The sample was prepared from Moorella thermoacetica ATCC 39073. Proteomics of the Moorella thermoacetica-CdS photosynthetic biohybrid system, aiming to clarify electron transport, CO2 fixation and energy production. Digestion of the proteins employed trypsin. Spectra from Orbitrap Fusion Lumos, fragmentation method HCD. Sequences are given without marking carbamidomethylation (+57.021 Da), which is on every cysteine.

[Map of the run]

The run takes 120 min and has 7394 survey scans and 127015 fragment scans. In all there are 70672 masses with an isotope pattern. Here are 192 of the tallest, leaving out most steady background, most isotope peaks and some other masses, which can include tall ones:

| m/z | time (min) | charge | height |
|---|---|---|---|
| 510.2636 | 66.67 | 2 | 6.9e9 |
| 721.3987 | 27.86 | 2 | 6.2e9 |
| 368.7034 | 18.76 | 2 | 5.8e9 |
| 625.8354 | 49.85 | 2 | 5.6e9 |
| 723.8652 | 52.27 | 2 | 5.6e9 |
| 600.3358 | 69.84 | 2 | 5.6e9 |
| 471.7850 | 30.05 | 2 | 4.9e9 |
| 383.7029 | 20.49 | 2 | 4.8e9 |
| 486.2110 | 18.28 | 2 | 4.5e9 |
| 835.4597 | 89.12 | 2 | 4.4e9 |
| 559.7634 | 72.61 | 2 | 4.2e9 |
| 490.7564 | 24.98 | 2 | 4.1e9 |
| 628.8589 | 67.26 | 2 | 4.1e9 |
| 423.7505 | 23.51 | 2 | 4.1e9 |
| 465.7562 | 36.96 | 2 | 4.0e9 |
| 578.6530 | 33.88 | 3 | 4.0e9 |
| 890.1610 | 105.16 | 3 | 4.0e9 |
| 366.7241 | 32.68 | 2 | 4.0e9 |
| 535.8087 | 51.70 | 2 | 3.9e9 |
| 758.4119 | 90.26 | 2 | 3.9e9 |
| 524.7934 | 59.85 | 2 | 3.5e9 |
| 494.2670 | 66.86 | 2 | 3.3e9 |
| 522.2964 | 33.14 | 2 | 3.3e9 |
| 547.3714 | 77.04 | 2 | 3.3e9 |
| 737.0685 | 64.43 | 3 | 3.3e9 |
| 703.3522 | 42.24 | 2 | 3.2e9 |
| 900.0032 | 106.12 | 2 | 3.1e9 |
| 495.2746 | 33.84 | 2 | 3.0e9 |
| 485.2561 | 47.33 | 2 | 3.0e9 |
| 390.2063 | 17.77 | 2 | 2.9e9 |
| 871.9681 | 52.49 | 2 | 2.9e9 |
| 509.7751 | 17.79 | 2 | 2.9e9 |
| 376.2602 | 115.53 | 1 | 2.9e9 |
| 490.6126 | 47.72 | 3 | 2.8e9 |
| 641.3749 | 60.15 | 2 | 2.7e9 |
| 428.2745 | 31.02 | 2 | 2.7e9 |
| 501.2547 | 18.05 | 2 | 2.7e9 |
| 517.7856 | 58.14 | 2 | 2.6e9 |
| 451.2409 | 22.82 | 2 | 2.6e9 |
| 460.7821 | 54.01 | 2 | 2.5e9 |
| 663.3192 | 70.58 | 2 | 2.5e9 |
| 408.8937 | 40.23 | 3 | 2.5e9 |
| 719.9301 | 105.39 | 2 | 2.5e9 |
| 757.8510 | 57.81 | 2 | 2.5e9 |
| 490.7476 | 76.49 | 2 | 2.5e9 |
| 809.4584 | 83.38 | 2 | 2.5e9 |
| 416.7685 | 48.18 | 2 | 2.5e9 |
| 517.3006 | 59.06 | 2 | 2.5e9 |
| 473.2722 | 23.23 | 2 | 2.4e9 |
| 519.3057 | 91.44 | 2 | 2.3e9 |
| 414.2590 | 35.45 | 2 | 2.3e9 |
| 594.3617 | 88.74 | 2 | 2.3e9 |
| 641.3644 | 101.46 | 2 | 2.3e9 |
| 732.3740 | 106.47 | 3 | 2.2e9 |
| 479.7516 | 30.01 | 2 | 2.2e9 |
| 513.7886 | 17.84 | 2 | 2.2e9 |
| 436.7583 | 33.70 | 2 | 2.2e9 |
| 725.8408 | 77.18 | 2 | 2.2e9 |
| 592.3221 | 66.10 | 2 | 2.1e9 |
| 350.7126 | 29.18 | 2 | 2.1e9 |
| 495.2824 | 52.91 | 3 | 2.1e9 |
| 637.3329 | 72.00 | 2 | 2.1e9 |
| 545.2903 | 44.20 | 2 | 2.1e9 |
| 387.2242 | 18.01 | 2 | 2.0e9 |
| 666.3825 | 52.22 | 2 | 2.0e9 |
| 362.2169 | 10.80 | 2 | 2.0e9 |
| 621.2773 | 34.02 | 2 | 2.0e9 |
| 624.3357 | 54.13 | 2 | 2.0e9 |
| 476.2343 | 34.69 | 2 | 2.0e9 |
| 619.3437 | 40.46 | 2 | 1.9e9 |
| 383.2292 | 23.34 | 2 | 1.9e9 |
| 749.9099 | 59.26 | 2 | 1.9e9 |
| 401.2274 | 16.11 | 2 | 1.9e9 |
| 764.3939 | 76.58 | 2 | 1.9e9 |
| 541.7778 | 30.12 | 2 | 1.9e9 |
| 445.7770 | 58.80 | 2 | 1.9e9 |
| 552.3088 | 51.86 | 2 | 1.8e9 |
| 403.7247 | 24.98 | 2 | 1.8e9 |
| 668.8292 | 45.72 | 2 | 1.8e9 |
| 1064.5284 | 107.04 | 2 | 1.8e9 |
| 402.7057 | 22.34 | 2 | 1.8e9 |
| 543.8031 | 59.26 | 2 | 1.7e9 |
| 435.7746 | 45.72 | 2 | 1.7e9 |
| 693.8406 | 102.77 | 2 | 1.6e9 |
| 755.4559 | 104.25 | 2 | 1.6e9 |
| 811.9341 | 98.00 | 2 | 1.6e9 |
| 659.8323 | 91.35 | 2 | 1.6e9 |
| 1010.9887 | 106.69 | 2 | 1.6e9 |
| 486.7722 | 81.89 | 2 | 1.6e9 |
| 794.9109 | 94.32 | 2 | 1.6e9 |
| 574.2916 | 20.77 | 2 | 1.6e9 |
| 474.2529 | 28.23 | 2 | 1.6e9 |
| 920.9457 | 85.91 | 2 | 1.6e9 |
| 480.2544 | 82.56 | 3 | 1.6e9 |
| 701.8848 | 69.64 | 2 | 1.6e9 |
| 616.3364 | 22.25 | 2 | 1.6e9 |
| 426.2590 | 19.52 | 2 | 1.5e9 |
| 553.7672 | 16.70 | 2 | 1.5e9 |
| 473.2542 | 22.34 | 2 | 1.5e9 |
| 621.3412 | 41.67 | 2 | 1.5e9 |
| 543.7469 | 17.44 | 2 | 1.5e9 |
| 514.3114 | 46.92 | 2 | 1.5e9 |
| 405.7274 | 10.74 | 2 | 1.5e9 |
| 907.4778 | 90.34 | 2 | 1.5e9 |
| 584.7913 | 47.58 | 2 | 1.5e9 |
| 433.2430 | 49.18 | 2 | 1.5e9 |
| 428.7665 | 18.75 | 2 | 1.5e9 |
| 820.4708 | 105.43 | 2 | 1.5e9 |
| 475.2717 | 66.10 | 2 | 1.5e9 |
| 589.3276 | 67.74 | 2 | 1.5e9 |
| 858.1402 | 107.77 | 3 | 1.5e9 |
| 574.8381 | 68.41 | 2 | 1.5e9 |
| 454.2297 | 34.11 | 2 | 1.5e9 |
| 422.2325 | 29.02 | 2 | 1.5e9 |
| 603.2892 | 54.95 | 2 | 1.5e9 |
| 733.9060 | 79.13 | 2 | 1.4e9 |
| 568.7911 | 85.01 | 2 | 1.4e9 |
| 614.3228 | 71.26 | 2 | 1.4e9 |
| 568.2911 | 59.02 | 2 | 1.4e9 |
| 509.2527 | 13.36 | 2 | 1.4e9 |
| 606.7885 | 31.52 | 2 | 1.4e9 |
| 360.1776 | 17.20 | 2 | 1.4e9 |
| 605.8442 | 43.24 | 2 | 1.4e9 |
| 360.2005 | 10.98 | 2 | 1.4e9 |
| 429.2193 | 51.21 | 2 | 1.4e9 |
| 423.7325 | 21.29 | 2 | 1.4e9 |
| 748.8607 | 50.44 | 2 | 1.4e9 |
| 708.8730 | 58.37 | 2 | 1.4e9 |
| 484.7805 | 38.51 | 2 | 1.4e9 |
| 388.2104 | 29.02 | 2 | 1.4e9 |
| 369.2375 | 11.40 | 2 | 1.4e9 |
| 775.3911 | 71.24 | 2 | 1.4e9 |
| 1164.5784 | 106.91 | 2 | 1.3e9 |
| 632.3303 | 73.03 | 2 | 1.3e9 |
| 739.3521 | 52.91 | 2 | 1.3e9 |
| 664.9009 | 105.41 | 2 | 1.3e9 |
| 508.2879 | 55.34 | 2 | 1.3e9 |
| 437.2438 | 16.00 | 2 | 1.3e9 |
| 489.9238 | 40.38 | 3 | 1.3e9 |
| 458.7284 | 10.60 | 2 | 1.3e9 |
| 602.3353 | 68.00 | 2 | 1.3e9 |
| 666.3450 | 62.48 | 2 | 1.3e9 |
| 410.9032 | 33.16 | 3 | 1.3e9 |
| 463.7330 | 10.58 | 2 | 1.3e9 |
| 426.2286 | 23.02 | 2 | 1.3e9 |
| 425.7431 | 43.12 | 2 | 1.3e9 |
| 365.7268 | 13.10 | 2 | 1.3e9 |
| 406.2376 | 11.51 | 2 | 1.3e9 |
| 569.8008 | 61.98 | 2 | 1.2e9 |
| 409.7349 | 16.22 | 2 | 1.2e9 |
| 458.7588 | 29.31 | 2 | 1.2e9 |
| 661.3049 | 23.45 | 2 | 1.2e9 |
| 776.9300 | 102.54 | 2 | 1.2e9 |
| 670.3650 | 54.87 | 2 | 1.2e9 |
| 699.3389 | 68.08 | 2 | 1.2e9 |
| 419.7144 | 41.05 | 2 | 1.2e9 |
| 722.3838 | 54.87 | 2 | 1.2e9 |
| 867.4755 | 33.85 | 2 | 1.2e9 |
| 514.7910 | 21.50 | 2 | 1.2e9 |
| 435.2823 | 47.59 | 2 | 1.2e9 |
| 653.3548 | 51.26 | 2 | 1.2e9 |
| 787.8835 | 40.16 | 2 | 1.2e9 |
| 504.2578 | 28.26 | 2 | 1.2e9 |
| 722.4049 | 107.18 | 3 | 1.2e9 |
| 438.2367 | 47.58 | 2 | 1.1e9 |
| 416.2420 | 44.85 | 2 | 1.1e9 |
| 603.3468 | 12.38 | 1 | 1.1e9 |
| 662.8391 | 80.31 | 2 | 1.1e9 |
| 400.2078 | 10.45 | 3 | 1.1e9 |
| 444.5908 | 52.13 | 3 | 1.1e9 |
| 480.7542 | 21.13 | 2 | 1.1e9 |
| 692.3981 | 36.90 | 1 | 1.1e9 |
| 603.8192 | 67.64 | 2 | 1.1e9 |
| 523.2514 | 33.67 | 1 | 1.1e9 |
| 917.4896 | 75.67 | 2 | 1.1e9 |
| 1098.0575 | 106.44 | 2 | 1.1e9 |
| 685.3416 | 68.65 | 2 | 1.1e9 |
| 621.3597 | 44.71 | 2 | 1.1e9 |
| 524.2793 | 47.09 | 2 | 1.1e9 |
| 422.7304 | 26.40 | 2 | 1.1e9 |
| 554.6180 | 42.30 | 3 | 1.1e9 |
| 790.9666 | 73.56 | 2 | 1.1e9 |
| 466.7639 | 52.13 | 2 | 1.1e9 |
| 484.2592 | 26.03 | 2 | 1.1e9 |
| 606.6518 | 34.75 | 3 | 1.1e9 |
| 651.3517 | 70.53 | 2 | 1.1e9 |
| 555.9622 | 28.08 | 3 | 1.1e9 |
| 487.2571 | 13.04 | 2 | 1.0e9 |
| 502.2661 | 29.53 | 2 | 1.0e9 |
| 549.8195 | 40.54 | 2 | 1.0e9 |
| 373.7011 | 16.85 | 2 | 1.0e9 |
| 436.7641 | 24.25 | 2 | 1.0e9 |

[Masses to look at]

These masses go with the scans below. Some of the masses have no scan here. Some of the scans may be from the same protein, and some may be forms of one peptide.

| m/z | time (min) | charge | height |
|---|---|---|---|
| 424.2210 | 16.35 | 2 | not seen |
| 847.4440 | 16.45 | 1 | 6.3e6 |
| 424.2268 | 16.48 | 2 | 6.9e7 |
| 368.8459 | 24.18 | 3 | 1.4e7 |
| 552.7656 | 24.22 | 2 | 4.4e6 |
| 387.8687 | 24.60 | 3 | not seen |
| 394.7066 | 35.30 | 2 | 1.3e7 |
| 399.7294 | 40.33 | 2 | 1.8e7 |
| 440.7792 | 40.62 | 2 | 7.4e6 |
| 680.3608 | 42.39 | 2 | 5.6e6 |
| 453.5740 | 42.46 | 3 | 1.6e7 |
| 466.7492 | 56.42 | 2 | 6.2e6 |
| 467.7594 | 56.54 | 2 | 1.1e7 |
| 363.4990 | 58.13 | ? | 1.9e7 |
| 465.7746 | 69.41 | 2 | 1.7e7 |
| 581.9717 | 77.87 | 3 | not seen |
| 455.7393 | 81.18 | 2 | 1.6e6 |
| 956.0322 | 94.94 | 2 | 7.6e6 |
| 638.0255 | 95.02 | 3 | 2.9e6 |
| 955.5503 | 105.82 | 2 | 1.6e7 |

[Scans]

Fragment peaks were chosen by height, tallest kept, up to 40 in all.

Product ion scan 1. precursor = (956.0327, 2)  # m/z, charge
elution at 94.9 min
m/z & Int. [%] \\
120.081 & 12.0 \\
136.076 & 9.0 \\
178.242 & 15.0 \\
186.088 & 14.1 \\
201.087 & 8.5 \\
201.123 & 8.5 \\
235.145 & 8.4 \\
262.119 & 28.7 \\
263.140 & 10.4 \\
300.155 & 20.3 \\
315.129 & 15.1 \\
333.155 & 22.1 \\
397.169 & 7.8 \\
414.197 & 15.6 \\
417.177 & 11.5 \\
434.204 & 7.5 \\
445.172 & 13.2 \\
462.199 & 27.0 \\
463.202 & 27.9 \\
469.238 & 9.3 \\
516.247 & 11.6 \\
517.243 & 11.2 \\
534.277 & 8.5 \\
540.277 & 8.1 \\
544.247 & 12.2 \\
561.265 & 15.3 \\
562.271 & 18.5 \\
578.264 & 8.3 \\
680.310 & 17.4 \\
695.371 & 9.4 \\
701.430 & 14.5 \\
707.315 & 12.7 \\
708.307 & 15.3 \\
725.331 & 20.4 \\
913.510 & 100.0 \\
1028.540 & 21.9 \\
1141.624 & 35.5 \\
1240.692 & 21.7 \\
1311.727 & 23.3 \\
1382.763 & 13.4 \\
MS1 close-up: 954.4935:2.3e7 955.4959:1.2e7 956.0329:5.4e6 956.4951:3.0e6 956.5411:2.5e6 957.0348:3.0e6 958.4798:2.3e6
Identified fragments: b2 (201.12); y7 (701.43); y9 (913.51); y10 (1028.54); y11 (1141.62); y12 (1240.69); y13 (1311.73); y14 (1382.76)
Sequences that fit:
1) ISLNTAAVLDPDLVATAAR 90%
From: Imidazole glycerol phosphate synthase subunit HisF (hisF, Q2RGW2)

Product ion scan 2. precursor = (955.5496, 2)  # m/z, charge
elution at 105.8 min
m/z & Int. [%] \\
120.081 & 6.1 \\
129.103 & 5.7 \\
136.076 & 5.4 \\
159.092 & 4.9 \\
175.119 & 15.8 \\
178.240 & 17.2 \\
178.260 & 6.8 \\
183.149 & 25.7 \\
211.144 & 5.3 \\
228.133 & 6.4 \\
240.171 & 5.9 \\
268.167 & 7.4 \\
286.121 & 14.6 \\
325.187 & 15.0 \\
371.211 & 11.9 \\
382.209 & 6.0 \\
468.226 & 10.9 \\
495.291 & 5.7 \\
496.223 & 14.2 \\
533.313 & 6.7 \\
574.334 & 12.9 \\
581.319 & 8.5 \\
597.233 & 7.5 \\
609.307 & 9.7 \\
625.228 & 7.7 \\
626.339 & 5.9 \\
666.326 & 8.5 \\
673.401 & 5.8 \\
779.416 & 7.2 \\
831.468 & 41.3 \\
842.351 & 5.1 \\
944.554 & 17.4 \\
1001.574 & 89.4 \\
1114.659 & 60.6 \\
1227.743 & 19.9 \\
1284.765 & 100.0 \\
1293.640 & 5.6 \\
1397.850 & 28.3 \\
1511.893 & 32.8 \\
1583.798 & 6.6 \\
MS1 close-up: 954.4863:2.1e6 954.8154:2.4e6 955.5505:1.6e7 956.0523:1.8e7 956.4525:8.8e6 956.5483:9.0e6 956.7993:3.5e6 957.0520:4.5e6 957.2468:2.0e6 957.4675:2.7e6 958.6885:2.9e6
Identified fragments: y1 (175.12); PI-CO internal (183.15); PI internal (211.14); IN internal (228.13); GPI internal (268.17); b3 (286.12); PIN internal (325.19); GPIN internal (382.21); PINLG internal (495.29); b5-NH3 (496.22); y6 (574.33); b6-NH3 (609.31); b6 (626.34); b7-NH3 (666.33); y7 (673.40); b8-NH3 (779.42); y9 (831.47); y10 (944.55); y11 (1001.57); y12 (1114.66); y13 (1227.74); y14 (1284.77); y15 (1397.85); y16 (1511.89)
Sequences that fit:
1) MGPINLGLLGLGTVGSGVVR 99%
From: Homoserine dehydrogenase (hom, A0A1J5NT86, Neomoorella thermoacetica)

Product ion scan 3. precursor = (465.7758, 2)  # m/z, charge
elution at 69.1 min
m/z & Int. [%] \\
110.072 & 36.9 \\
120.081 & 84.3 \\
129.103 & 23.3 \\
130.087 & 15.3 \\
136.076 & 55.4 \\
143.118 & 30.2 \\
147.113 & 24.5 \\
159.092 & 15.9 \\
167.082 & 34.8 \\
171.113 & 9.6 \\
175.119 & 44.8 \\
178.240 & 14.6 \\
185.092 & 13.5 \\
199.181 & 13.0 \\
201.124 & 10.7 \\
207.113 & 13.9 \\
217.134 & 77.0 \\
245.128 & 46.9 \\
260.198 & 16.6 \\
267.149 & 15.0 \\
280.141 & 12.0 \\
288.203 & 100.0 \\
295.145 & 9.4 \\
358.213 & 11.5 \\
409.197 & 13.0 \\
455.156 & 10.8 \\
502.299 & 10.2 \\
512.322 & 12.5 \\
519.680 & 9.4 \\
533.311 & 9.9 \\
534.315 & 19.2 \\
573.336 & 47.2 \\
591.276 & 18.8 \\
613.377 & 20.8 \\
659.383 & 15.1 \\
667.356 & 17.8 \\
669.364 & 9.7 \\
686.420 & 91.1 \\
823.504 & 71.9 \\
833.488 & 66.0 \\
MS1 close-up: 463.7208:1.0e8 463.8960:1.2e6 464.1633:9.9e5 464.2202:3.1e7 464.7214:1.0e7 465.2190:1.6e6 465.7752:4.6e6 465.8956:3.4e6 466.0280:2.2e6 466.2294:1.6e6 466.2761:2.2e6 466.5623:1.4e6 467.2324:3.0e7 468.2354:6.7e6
Identified fragments: imm F (120.08); AV-CO internal (143.12); AV internal (171.11); y1 (175.12); a2 (217.13); b2 (245.13); y2 (288.20); b3 (358.21); y4 (502.30); y5 (573.34); y6 (686.42); y7 (833.49)
Sequences that fit:
1) PFLAVDLR 90%
From: uroporphyrinogen-III C-methyltransferase (Moth_1248, Q2RJ27)

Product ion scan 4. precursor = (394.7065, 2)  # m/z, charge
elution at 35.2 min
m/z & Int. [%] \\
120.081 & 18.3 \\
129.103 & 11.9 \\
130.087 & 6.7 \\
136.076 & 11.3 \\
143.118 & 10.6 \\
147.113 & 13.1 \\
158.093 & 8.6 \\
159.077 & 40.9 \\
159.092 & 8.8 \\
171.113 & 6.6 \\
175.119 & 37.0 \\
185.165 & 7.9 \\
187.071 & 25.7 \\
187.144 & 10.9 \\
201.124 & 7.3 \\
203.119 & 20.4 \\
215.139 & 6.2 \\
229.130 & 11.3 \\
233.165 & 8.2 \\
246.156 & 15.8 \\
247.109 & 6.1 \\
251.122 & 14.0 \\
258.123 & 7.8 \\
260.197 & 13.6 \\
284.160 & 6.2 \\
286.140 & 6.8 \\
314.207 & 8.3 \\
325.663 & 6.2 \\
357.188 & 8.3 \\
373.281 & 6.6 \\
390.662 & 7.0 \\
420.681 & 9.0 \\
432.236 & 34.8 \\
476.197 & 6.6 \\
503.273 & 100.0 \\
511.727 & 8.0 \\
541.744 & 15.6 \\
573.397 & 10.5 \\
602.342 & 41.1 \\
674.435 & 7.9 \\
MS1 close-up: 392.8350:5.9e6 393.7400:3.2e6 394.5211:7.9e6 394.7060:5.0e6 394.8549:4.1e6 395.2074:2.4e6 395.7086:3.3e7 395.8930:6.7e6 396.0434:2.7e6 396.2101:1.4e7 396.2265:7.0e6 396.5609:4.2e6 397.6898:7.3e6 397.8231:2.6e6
Identified fragments: AV-CO internal (143.12); y1-NH3 (158.09); a2 (159.08); imm W (159.09); AV internal (171.11); y1 (175.12); b2 (187.07); y2-NH3 (229.13); y2 (246.16); AW internal (258.12); b3 (286.14); y3 (432.24); y4 (503.27); y5 (602.34)
Sequences that fit:
1) DAVAWAR 99%
From: Imidazole glycerol phosphate synthase subunit HisF (hisF, Q2RGW2)

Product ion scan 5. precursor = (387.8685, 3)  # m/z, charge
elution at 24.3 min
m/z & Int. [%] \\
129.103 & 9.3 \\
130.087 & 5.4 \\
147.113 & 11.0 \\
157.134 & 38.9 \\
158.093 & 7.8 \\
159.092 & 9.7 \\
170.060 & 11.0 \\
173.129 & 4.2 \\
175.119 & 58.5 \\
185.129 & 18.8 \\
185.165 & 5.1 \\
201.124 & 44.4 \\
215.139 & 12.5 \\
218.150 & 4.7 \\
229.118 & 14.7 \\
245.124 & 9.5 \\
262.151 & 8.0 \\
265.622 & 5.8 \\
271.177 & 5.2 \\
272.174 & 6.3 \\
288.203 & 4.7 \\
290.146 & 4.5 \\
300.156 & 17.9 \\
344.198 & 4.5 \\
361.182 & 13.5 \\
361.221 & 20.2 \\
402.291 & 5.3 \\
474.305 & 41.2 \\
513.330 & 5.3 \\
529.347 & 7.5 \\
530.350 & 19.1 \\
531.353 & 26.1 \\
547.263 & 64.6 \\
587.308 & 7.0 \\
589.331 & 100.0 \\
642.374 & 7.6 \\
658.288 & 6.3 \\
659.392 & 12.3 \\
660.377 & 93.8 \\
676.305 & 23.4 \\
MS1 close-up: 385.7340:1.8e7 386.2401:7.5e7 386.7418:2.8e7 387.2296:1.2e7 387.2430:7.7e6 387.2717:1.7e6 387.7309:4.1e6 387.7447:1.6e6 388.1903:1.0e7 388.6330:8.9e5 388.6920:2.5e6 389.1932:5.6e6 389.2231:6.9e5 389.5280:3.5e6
Identified fragments: no ion series assigned
Sequences that fit: unknown

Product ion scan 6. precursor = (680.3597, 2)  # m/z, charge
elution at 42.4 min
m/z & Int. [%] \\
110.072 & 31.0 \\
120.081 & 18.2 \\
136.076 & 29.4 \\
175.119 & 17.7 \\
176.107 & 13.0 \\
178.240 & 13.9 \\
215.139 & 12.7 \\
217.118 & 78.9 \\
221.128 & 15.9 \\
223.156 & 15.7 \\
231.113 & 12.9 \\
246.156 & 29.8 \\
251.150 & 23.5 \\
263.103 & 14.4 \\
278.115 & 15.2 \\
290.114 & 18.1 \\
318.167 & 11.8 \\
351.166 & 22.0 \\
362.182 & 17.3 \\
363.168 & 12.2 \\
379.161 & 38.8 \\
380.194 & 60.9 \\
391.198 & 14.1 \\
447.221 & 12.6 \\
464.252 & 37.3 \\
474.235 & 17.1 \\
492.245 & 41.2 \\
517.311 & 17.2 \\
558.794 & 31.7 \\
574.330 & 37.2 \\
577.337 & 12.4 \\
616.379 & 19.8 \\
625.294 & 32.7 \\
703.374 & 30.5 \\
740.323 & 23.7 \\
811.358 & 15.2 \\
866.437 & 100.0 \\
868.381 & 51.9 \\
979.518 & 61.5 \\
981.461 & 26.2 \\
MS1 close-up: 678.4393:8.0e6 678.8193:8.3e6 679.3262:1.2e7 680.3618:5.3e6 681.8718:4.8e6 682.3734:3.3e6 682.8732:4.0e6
Identified fragments: imm H (110.07); imm Y (136.08); y1 (175.12); a2 (215.14); HL-CO internal (223.16); HL internal (251.15); b3-H2O (362.18); b3 (380.19); y5 (517.31); y10²⁺ (558.79); y6 (574.33); y7 (703.37); y8 (866.44); y9 (979.52)
Sequences that fit:
1) LEHLYEGLTAGR isolated at M+1 99%
From: Imidazole glycerol phosphate synthase subunit HisF (hisF, Q2RGW2)

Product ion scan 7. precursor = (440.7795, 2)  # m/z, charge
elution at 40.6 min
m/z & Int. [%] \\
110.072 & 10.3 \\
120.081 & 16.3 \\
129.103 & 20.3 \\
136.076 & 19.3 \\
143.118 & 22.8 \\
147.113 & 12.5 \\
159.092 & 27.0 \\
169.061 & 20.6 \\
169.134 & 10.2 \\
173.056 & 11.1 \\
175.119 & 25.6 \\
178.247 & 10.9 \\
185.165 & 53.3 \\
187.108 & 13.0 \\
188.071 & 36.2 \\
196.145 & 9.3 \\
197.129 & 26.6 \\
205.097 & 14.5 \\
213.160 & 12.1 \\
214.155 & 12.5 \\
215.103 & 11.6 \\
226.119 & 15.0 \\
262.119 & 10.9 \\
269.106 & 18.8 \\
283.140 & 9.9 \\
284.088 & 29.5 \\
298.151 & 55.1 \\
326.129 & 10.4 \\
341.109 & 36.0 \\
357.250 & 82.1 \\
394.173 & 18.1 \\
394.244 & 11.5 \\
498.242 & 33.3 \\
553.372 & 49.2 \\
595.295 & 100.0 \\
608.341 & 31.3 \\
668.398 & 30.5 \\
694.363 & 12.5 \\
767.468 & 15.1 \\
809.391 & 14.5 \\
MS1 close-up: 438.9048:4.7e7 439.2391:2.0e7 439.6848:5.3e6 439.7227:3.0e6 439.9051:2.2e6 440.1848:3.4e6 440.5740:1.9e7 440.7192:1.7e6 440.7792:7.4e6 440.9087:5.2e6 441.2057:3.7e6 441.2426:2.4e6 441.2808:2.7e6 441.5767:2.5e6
Identified fragments: y1-H2O (129.10); y1 (147.11); a2 (185.17); b2 (213.16); y3 (357.25); y5 (553.37); y6 (668.40); y7 (767.47)
Sequences that fit:
1) IVDPVPIK 99%
From: Uncharacterized protein (Moth_0303, Q2RLQ2)
Probable second peptide in the scan: QLGLVDVPGHER (3+, m/z 440.57): y1 (175.12); y4 (498.24); y5 (595.30); y6 (694.36); y7 (809.39)

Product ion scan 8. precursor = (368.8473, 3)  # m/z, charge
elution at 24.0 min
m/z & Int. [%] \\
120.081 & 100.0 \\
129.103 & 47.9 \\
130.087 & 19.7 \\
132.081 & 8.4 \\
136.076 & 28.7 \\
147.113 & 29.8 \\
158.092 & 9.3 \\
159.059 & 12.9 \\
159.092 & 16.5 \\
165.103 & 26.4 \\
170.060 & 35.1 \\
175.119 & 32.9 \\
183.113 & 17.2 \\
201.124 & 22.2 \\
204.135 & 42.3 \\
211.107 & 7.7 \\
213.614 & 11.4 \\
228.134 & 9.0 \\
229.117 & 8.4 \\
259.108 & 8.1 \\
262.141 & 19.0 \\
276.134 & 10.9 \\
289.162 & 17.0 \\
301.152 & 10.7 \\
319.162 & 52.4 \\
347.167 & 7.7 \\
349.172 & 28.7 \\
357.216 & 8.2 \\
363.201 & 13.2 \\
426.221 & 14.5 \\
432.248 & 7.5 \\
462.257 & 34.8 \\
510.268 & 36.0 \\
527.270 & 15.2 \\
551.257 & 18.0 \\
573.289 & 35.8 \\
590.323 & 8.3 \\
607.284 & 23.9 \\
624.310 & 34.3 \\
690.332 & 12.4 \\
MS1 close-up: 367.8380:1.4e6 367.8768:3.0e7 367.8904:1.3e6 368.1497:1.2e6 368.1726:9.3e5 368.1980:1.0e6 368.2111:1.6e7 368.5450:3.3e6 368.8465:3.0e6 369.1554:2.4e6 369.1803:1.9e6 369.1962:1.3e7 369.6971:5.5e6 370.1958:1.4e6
Identified fragments: imm Y (136.08); y1-NH3 (158.09); imm W (159.09); y1 (175.12); y4²⁺ (213.61); y3 (289.16); y4 (426.22); y5 (527.27); y6 (690.33)
Sequences that fit:
1) WEVYTHGGR 99%
From: Imidazole glycerol phosphate synthase subunit HisF (hisF, Q2RGW2)

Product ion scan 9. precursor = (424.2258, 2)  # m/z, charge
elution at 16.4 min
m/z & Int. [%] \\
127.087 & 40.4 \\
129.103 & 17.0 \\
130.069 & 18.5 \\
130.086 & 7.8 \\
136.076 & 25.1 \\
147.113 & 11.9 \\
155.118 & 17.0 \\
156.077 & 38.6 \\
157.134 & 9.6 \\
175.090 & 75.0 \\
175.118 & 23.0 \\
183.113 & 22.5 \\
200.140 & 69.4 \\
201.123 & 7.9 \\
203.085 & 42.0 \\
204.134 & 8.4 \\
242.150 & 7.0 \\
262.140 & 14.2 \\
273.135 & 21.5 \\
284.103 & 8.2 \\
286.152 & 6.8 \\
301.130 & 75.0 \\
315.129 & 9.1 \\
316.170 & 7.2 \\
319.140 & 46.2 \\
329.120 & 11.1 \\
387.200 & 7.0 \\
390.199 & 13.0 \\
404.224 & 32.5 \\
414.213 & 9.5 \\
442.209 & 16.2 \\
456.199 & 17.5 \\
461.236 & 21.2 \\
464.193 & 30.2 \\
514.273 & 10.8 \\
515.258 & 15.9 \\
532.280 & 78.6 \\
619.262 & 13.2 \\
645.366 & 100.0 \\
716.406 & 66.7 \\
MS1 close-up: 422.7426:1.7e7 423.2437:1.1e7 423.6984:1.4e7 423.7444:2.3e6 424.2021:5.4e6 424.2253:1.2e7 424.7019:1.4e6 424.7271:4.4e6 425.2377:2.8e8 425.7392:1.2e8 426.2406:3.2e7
Identified fragments: y1-H2O (129.10); y1-NH3 (130.09); y1 (147.11); a2 (175.09); b2 (203.09); y2 (262.14); AGAD internal (315.13); b3 (316.17); y4 (390.20); y5 (461.24)
Sequences that fit:
1) AMLAAGADK 90%
From: Imidazole glycerol phosphate synthase subunit HisF (hisF, Q2RGW2)
Probable second peptide in the scan: MALQTQR (2+, m/z 424.23): y1 (175.12); y3 (404.22); y4 (532.28); y5 (645.37); y6 (716.41)

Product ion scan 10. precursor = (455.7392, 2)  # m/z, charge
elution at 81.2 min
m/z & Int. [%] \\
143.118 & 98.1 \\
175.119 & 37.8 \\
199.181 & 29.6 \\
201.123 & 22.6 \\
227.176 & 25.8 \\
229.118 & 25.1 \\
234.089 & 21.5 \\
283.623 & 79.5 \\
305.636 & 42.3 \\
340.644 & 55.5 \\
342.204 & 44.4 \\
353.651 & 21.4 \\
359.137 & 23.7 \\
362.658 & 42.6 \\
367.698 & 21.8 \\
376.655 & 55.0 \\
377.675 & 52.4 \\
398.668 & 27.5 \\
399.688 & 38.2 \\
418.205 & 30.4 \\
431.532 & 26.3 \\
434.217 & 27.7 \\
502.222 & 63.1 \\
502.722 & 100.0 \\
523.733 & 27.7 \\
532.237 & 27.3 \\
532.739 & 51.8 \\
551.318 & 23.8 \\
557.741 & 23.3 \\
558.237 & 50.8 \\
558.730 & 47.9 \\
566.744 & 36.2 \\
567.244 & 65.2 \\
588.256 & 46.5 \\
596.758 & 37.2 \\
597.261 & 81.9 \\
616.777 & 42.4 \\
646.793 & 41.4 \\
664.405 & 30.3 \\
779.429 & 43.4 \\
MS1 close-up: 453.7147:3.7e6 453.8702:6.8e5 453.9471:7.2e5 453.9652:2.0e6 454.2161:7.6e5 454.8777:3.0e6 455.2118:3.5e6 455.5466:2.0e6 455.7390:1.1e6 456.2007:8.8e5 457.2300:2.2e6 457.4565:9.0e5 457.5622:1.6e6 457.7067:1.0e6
Identified fragments: y5 (551.32); y6 (664.41); y7 (779.43)
Sequences that fit:
1) MDIGSIFK 90%
From: Uncharacterized protein (Moth_0303, Q2RLQ2)

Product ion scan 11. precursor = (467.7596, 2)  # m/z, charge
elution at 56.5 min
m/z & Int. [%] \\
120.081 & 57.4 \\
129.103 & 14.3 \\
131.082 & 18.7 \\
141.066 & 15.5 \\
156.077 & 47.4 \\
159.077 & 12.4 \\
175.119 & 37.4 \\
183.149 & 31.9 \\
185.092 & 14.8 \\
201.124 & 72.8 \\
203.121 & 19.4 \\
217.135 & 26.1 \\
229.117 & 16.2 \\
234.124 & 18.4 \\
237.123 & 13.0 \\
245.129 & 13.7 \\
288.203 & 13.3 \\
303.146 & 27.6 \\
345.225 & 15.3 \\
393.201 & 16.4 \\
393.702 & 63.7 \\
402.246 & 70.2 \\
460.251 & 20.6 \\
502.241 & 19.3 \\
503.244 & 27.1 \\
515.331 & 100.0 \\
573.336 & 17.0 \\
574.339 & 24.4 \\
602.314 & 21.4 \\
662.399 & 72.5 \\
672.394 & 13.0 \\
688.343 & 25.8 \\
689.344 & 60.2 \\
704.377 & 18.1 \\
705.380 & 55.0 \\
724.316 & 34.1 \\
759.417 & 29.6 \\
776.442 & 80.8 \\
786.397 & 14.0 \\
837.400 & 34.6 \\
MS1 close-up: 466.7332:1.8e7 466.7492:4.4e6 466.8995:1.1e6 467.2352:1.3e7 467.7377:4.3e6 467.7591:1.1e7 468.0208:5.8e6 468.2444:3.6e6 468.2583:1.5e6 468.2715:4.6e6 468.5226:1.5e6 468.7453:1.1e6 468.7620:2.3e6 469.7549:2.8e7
Identified fragments: imm F (120.08); a2 (131.08); b2-H2O (141.07); b2 (159.08); y1 (175.12); y2 (288.20); y3 (402.25); y4 (515.33); y5 (662.40); y6-NH3 (759.42); y6 (776.44)
Sequences that fit:
1) GTNFLNLR 99%
From: Imidazole glycerol phosphate synthase subunit HisF (hisF, Q2RGW2)

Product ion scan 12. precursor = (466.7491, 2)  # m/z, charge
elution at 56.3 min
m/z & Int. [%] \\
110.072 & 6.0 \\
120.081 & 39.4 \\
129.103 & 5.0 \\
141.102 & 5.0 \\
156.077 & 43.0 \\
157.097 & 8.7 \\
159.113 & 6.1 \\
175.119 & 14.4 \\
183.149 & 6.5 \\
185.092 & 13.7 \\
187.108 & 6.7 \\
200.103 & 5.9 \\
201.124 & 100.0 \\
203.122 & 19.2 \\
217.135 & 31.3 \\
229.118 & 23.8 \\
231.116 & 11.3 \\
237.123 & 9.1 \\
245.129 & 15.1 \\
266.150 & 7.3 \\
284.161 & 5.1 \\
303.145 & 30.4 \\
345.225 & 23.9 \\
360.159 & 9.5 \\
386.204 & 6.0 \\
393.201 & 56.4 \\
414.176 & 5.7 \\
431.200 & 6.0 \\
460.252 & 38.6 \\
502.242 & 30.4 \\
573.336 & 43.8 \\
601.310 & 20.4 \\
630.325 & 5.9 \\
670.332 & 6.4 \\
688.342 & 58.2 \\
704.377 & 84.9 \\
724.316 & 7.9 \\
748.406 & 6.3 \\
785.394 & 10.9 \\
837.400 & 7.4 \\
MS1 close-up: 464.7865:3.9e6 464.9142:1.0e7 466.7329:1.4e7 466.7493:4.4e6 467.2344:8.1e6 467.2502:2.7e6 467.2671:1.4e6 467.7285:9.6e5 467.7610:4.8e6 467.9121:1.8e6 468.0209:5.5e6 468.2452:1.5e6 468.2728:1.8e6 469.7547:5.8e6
Identified fragments: y1 (175.12); a2 (201.12); b2 (229.12); y3 (345.23); b3 (360.16); y4 (460.25); y5 (573.34); y6 (704.38)
Sequences that fit:
1) DIMIDVAR 90%
From: Imidazole glycerol phosphate synthase subunit HisF (hisF, Q2RGW2)

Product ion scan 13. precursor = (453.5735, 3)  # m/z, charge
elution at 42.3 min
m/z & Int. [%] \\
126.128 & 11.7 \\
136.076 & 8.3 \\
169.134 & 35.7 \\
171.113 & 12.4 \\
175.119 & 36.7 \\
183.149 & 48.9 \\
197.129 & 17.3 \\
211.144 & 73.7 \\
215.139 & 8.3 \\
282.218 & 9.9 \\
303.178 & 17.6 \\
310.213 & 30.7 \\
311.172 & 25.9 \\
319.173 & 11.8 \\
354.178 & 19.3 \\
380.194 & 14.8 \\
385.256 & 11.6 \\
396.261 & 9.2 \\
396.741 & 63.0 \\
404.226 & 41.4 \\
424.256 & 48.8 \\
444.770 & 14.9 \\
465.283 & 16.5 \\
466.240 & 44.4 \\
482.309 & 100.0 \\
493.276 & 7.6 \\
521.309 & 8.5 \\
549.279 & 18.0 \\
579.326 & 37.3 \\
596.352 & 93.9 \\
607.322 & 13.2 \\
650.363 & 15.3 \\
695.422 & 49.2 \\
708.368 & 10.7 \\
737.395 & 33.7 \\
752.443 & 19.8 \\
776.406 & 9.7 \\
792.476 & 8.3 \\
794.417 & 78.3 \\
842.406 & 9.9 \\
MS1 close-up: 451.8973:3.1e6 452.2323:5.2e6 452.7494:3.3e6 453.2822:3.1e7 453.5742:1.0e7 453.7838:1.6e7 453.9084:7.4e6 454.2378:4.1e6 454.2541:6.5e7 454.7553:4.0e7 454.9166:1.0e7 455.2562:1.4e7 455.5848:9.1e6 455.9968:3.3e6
Identified fragments: imm Y (136.08); y1 (175.12); a2 (215.14); y3 (303.18); b3 (380.19); y4 (404.23); a4 (465.28); b4 (493.28); b7 (842.41)
Sequences that fit:
1) LEHLYEGLTAGR 90%
From: Imidazole glycerol phosphate synthase subunit HisF (hisF, Q2RGW2)
Probable second peptide in the scan: IGSAIFGSR (2+, m/z 454.26): b2 (171.11); y3 (319.17); y4 (466.24); y5 (579.33); y6 (650.36); y7 (737.40); y8 (794.42)

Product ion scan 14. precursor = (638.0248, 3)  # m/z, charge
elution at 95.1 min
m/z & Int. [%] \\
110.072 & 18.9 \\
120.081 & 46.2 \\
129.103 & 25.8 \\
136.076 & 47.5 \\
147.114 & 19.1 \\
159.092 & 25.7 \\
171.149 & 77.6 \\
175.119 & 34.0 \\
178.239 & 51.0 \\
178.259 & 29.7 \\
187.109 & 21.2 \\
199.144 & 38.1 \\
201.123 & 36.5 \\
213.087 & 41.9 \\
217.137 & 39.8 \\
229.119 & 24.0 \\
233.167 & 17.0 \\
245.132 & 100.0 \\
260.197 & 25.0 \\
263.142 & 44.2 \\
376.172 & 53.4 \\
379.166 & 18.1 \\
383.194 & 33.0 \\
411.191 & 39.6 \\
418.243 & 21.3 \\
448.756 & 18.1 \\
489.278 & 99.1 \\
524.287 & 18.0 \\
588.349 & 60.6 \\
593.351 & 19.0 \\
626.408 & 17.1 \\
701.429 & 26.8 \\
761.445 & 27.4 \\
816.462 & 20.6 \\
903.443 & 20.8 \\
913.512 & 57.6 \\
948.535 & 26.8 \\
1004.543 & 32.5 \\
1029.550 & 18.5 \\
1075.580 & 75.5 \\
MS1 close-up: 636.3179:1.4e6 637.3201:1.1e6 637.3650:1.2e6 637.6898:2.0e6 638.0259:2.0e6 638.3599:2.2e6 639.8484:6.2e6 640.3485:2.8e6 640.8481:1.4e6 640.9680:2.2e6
Identified fragments: y1 (175.12); b2 (201.12); y4 (418.24); y5 (489.28); y6 (588.35); y7 (701.43); y8 (816.46); y9 (913.51)
Sequences that fit:
1) ISLNTAAVLDPDLVATAAR isolated at M+1 90%
From: Imidazole glycerol phosphate synthase subunit HisF (hisF, Q2RGW2)

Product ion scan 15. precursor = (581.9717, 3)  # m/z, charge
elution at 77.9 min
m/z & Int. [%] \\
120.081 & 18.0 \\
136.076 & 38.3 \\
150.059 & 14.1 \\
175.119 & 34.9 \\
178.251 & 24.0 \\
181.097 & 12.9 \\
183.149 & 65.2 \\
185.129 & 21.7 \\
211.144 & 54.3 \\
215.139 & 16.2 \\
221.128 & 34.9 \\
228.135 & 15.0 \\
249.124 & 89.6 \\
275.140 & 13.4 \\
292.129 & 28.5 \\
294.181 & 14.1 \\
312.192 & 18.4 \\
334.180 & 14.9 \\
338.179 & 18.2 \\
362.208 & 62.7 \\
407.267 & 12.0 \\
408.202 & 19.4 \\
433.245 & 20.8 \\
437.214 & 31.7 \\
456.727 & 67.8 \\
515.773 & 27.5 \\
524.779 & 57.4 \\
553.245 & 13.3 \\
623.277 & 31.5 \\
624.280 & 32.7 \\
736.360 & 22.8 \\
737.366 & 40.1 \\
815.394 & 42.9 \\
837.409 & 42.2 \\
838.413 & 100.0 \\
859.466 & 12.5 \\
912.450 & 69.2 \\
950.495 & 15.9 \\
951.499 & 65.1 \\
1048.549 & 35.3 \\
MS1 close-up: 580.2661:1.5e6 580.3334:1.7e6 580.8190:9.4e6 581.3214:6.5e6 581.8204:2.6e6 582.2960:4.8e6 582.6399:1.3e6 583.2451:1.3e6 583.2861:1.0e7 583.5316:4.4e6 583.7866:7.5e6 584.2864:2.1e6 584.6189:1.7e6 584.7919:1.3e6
Identified fragments: imm Y (136.08); y1 (175.12); b2 (292.13); TLP-H2O internal (294.18); TLP internal (312.19); y2 (338.18); y6²⁺ (408.20); y7²⁺ (456.73); y6 (815.39); y7 (912.45)
Sequences that fit:
1) YQINVTLPPGWHYR 90%
From: Uncharacterized protein (Moth_0303, Q2RLQ2)
Probable second peptide in the scan: IPLTIADFDR (2+, m/z 580.82): b2 (211.14); y3 (437.21); y5 (623.28); y6 (736.36); y7 (837.41); y8 (950.50)

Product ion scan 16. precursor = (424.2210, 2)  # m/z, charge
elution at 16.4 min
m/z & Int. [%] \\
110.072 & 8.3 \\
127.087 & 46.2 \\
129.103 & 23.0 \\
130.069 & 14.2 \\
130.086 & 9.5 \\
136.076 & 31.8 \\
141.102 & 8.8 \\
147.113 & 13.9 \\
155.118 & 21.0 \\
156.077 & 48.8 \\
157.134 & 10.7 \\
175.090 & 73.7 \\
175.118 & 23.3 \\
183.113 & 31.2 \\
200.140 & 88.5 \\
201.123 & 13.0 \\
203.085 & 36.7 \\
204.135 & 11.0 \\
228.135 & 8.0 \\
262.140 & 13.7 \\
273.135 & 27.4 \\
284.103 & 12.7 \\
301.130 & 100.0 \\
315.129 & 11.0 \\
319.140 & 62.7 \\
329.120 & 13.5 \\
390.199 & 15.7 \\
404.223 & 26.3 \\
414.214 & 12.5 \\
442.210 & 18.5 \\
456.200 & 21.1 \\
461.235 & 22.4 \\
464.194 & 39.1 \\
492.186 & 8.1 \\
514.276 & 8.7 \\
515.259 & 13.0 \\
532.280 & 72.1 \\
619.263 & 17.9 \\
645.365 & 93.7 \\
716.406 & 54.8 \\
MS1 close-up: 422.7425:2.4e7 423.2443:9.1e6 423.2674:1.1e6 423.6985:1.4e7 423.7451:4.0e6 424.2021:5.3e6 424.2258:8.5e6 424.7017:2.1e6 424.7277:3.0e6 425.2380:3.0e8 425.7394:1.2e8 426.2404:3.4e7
The same precursor as scan 9 and at about the same time. The peaks in common include scan 9's b2, y1, y2, y4 and y5.
Identified fragments: y1-H2O (129.10); y1-NH3 (130.09); y1 (147.11); a2 (175.09); b2 (203.09); y2 (262.14); AGAD internal (315.13); y4 (390.20); y5 (461.24)
Sequences that fit:
1) AMLAAGADK 99%
From: Imidazole glycerol phosphate synthase subunit HisF (hisF, Q2RGW2)

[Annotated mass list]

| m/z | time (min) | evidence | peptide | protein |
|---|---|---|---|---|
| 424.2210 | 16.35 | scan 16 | AMLAAGADK | hisF |
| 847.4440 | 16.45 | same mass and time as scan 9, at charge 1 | AMLAAGADK | hisF |
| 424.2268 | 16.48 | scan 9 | AMLAAGADK | hisF |
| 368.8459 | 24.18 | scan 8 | WEVYTHGGR | hisF |
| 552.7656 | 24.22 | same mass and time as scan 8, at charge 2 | WEVYTHGGR | hisF |
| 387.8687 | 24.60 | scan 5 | unlabelled | - |
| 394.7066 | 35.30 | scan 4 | DAVAWAR | hisF |
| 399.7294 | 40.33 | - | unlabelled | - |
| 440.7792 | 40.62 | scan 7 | IVDPVPIK | Uncharacterized protein (Q2RLQ2) |
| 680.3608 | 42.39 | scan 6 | LEHLYEGLTAGR isolated at M+1 | hisF |
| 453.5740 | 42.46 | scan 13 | LEHLYEGLTAGR | hisF |
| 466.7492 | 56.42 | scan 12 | DIMIDVAR | hisF |
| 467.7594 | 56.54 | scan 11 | GTNFLNLR | hisF |
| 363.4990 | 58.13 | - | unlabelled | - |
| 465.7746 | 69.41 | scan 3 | PFLAVDLR | uroporphyrinogen-III C-methyltransferase (Q2RJ27) |
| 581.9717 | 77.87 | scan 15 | YQINVTLPPGWHYR | Uncharacterized protein (Q2RLQ2) |
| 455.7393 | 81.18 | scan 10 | MDIGSIFK | Uncharacterized protein (Q2RLQ2) |
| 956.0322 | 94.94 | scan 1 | ISLNTAAVLDPDLVATAAR | hisF |
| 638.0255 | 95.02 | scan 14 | ISLNTAAVLDPDLVATAAR isolated at M+1 | hisF |
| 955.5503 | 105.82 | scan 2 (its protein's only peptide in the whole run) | MGPINLGLLGLGTVGSGVVR | hom (rests on one peptide) |

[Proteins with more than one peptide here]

- Scans 1, 4, 6, 8, 9, 11, 12, 13, 14 and 16: 7 peptides of Imidazole glycerol phosphate synthase subunit HisF (hisF, Q2RGW2). These scans cover residues 20-27, 60-67, 91-118, 139-147, 153-159 and 208-219 of its 252 residues.
- Scans 7, 10 and 15: 3 peptides of Uncharacterized protein (Moth_0303, Q2RLQ2). These scans cover residues 1-8, 90-103 and 185-192 of its 197 residues.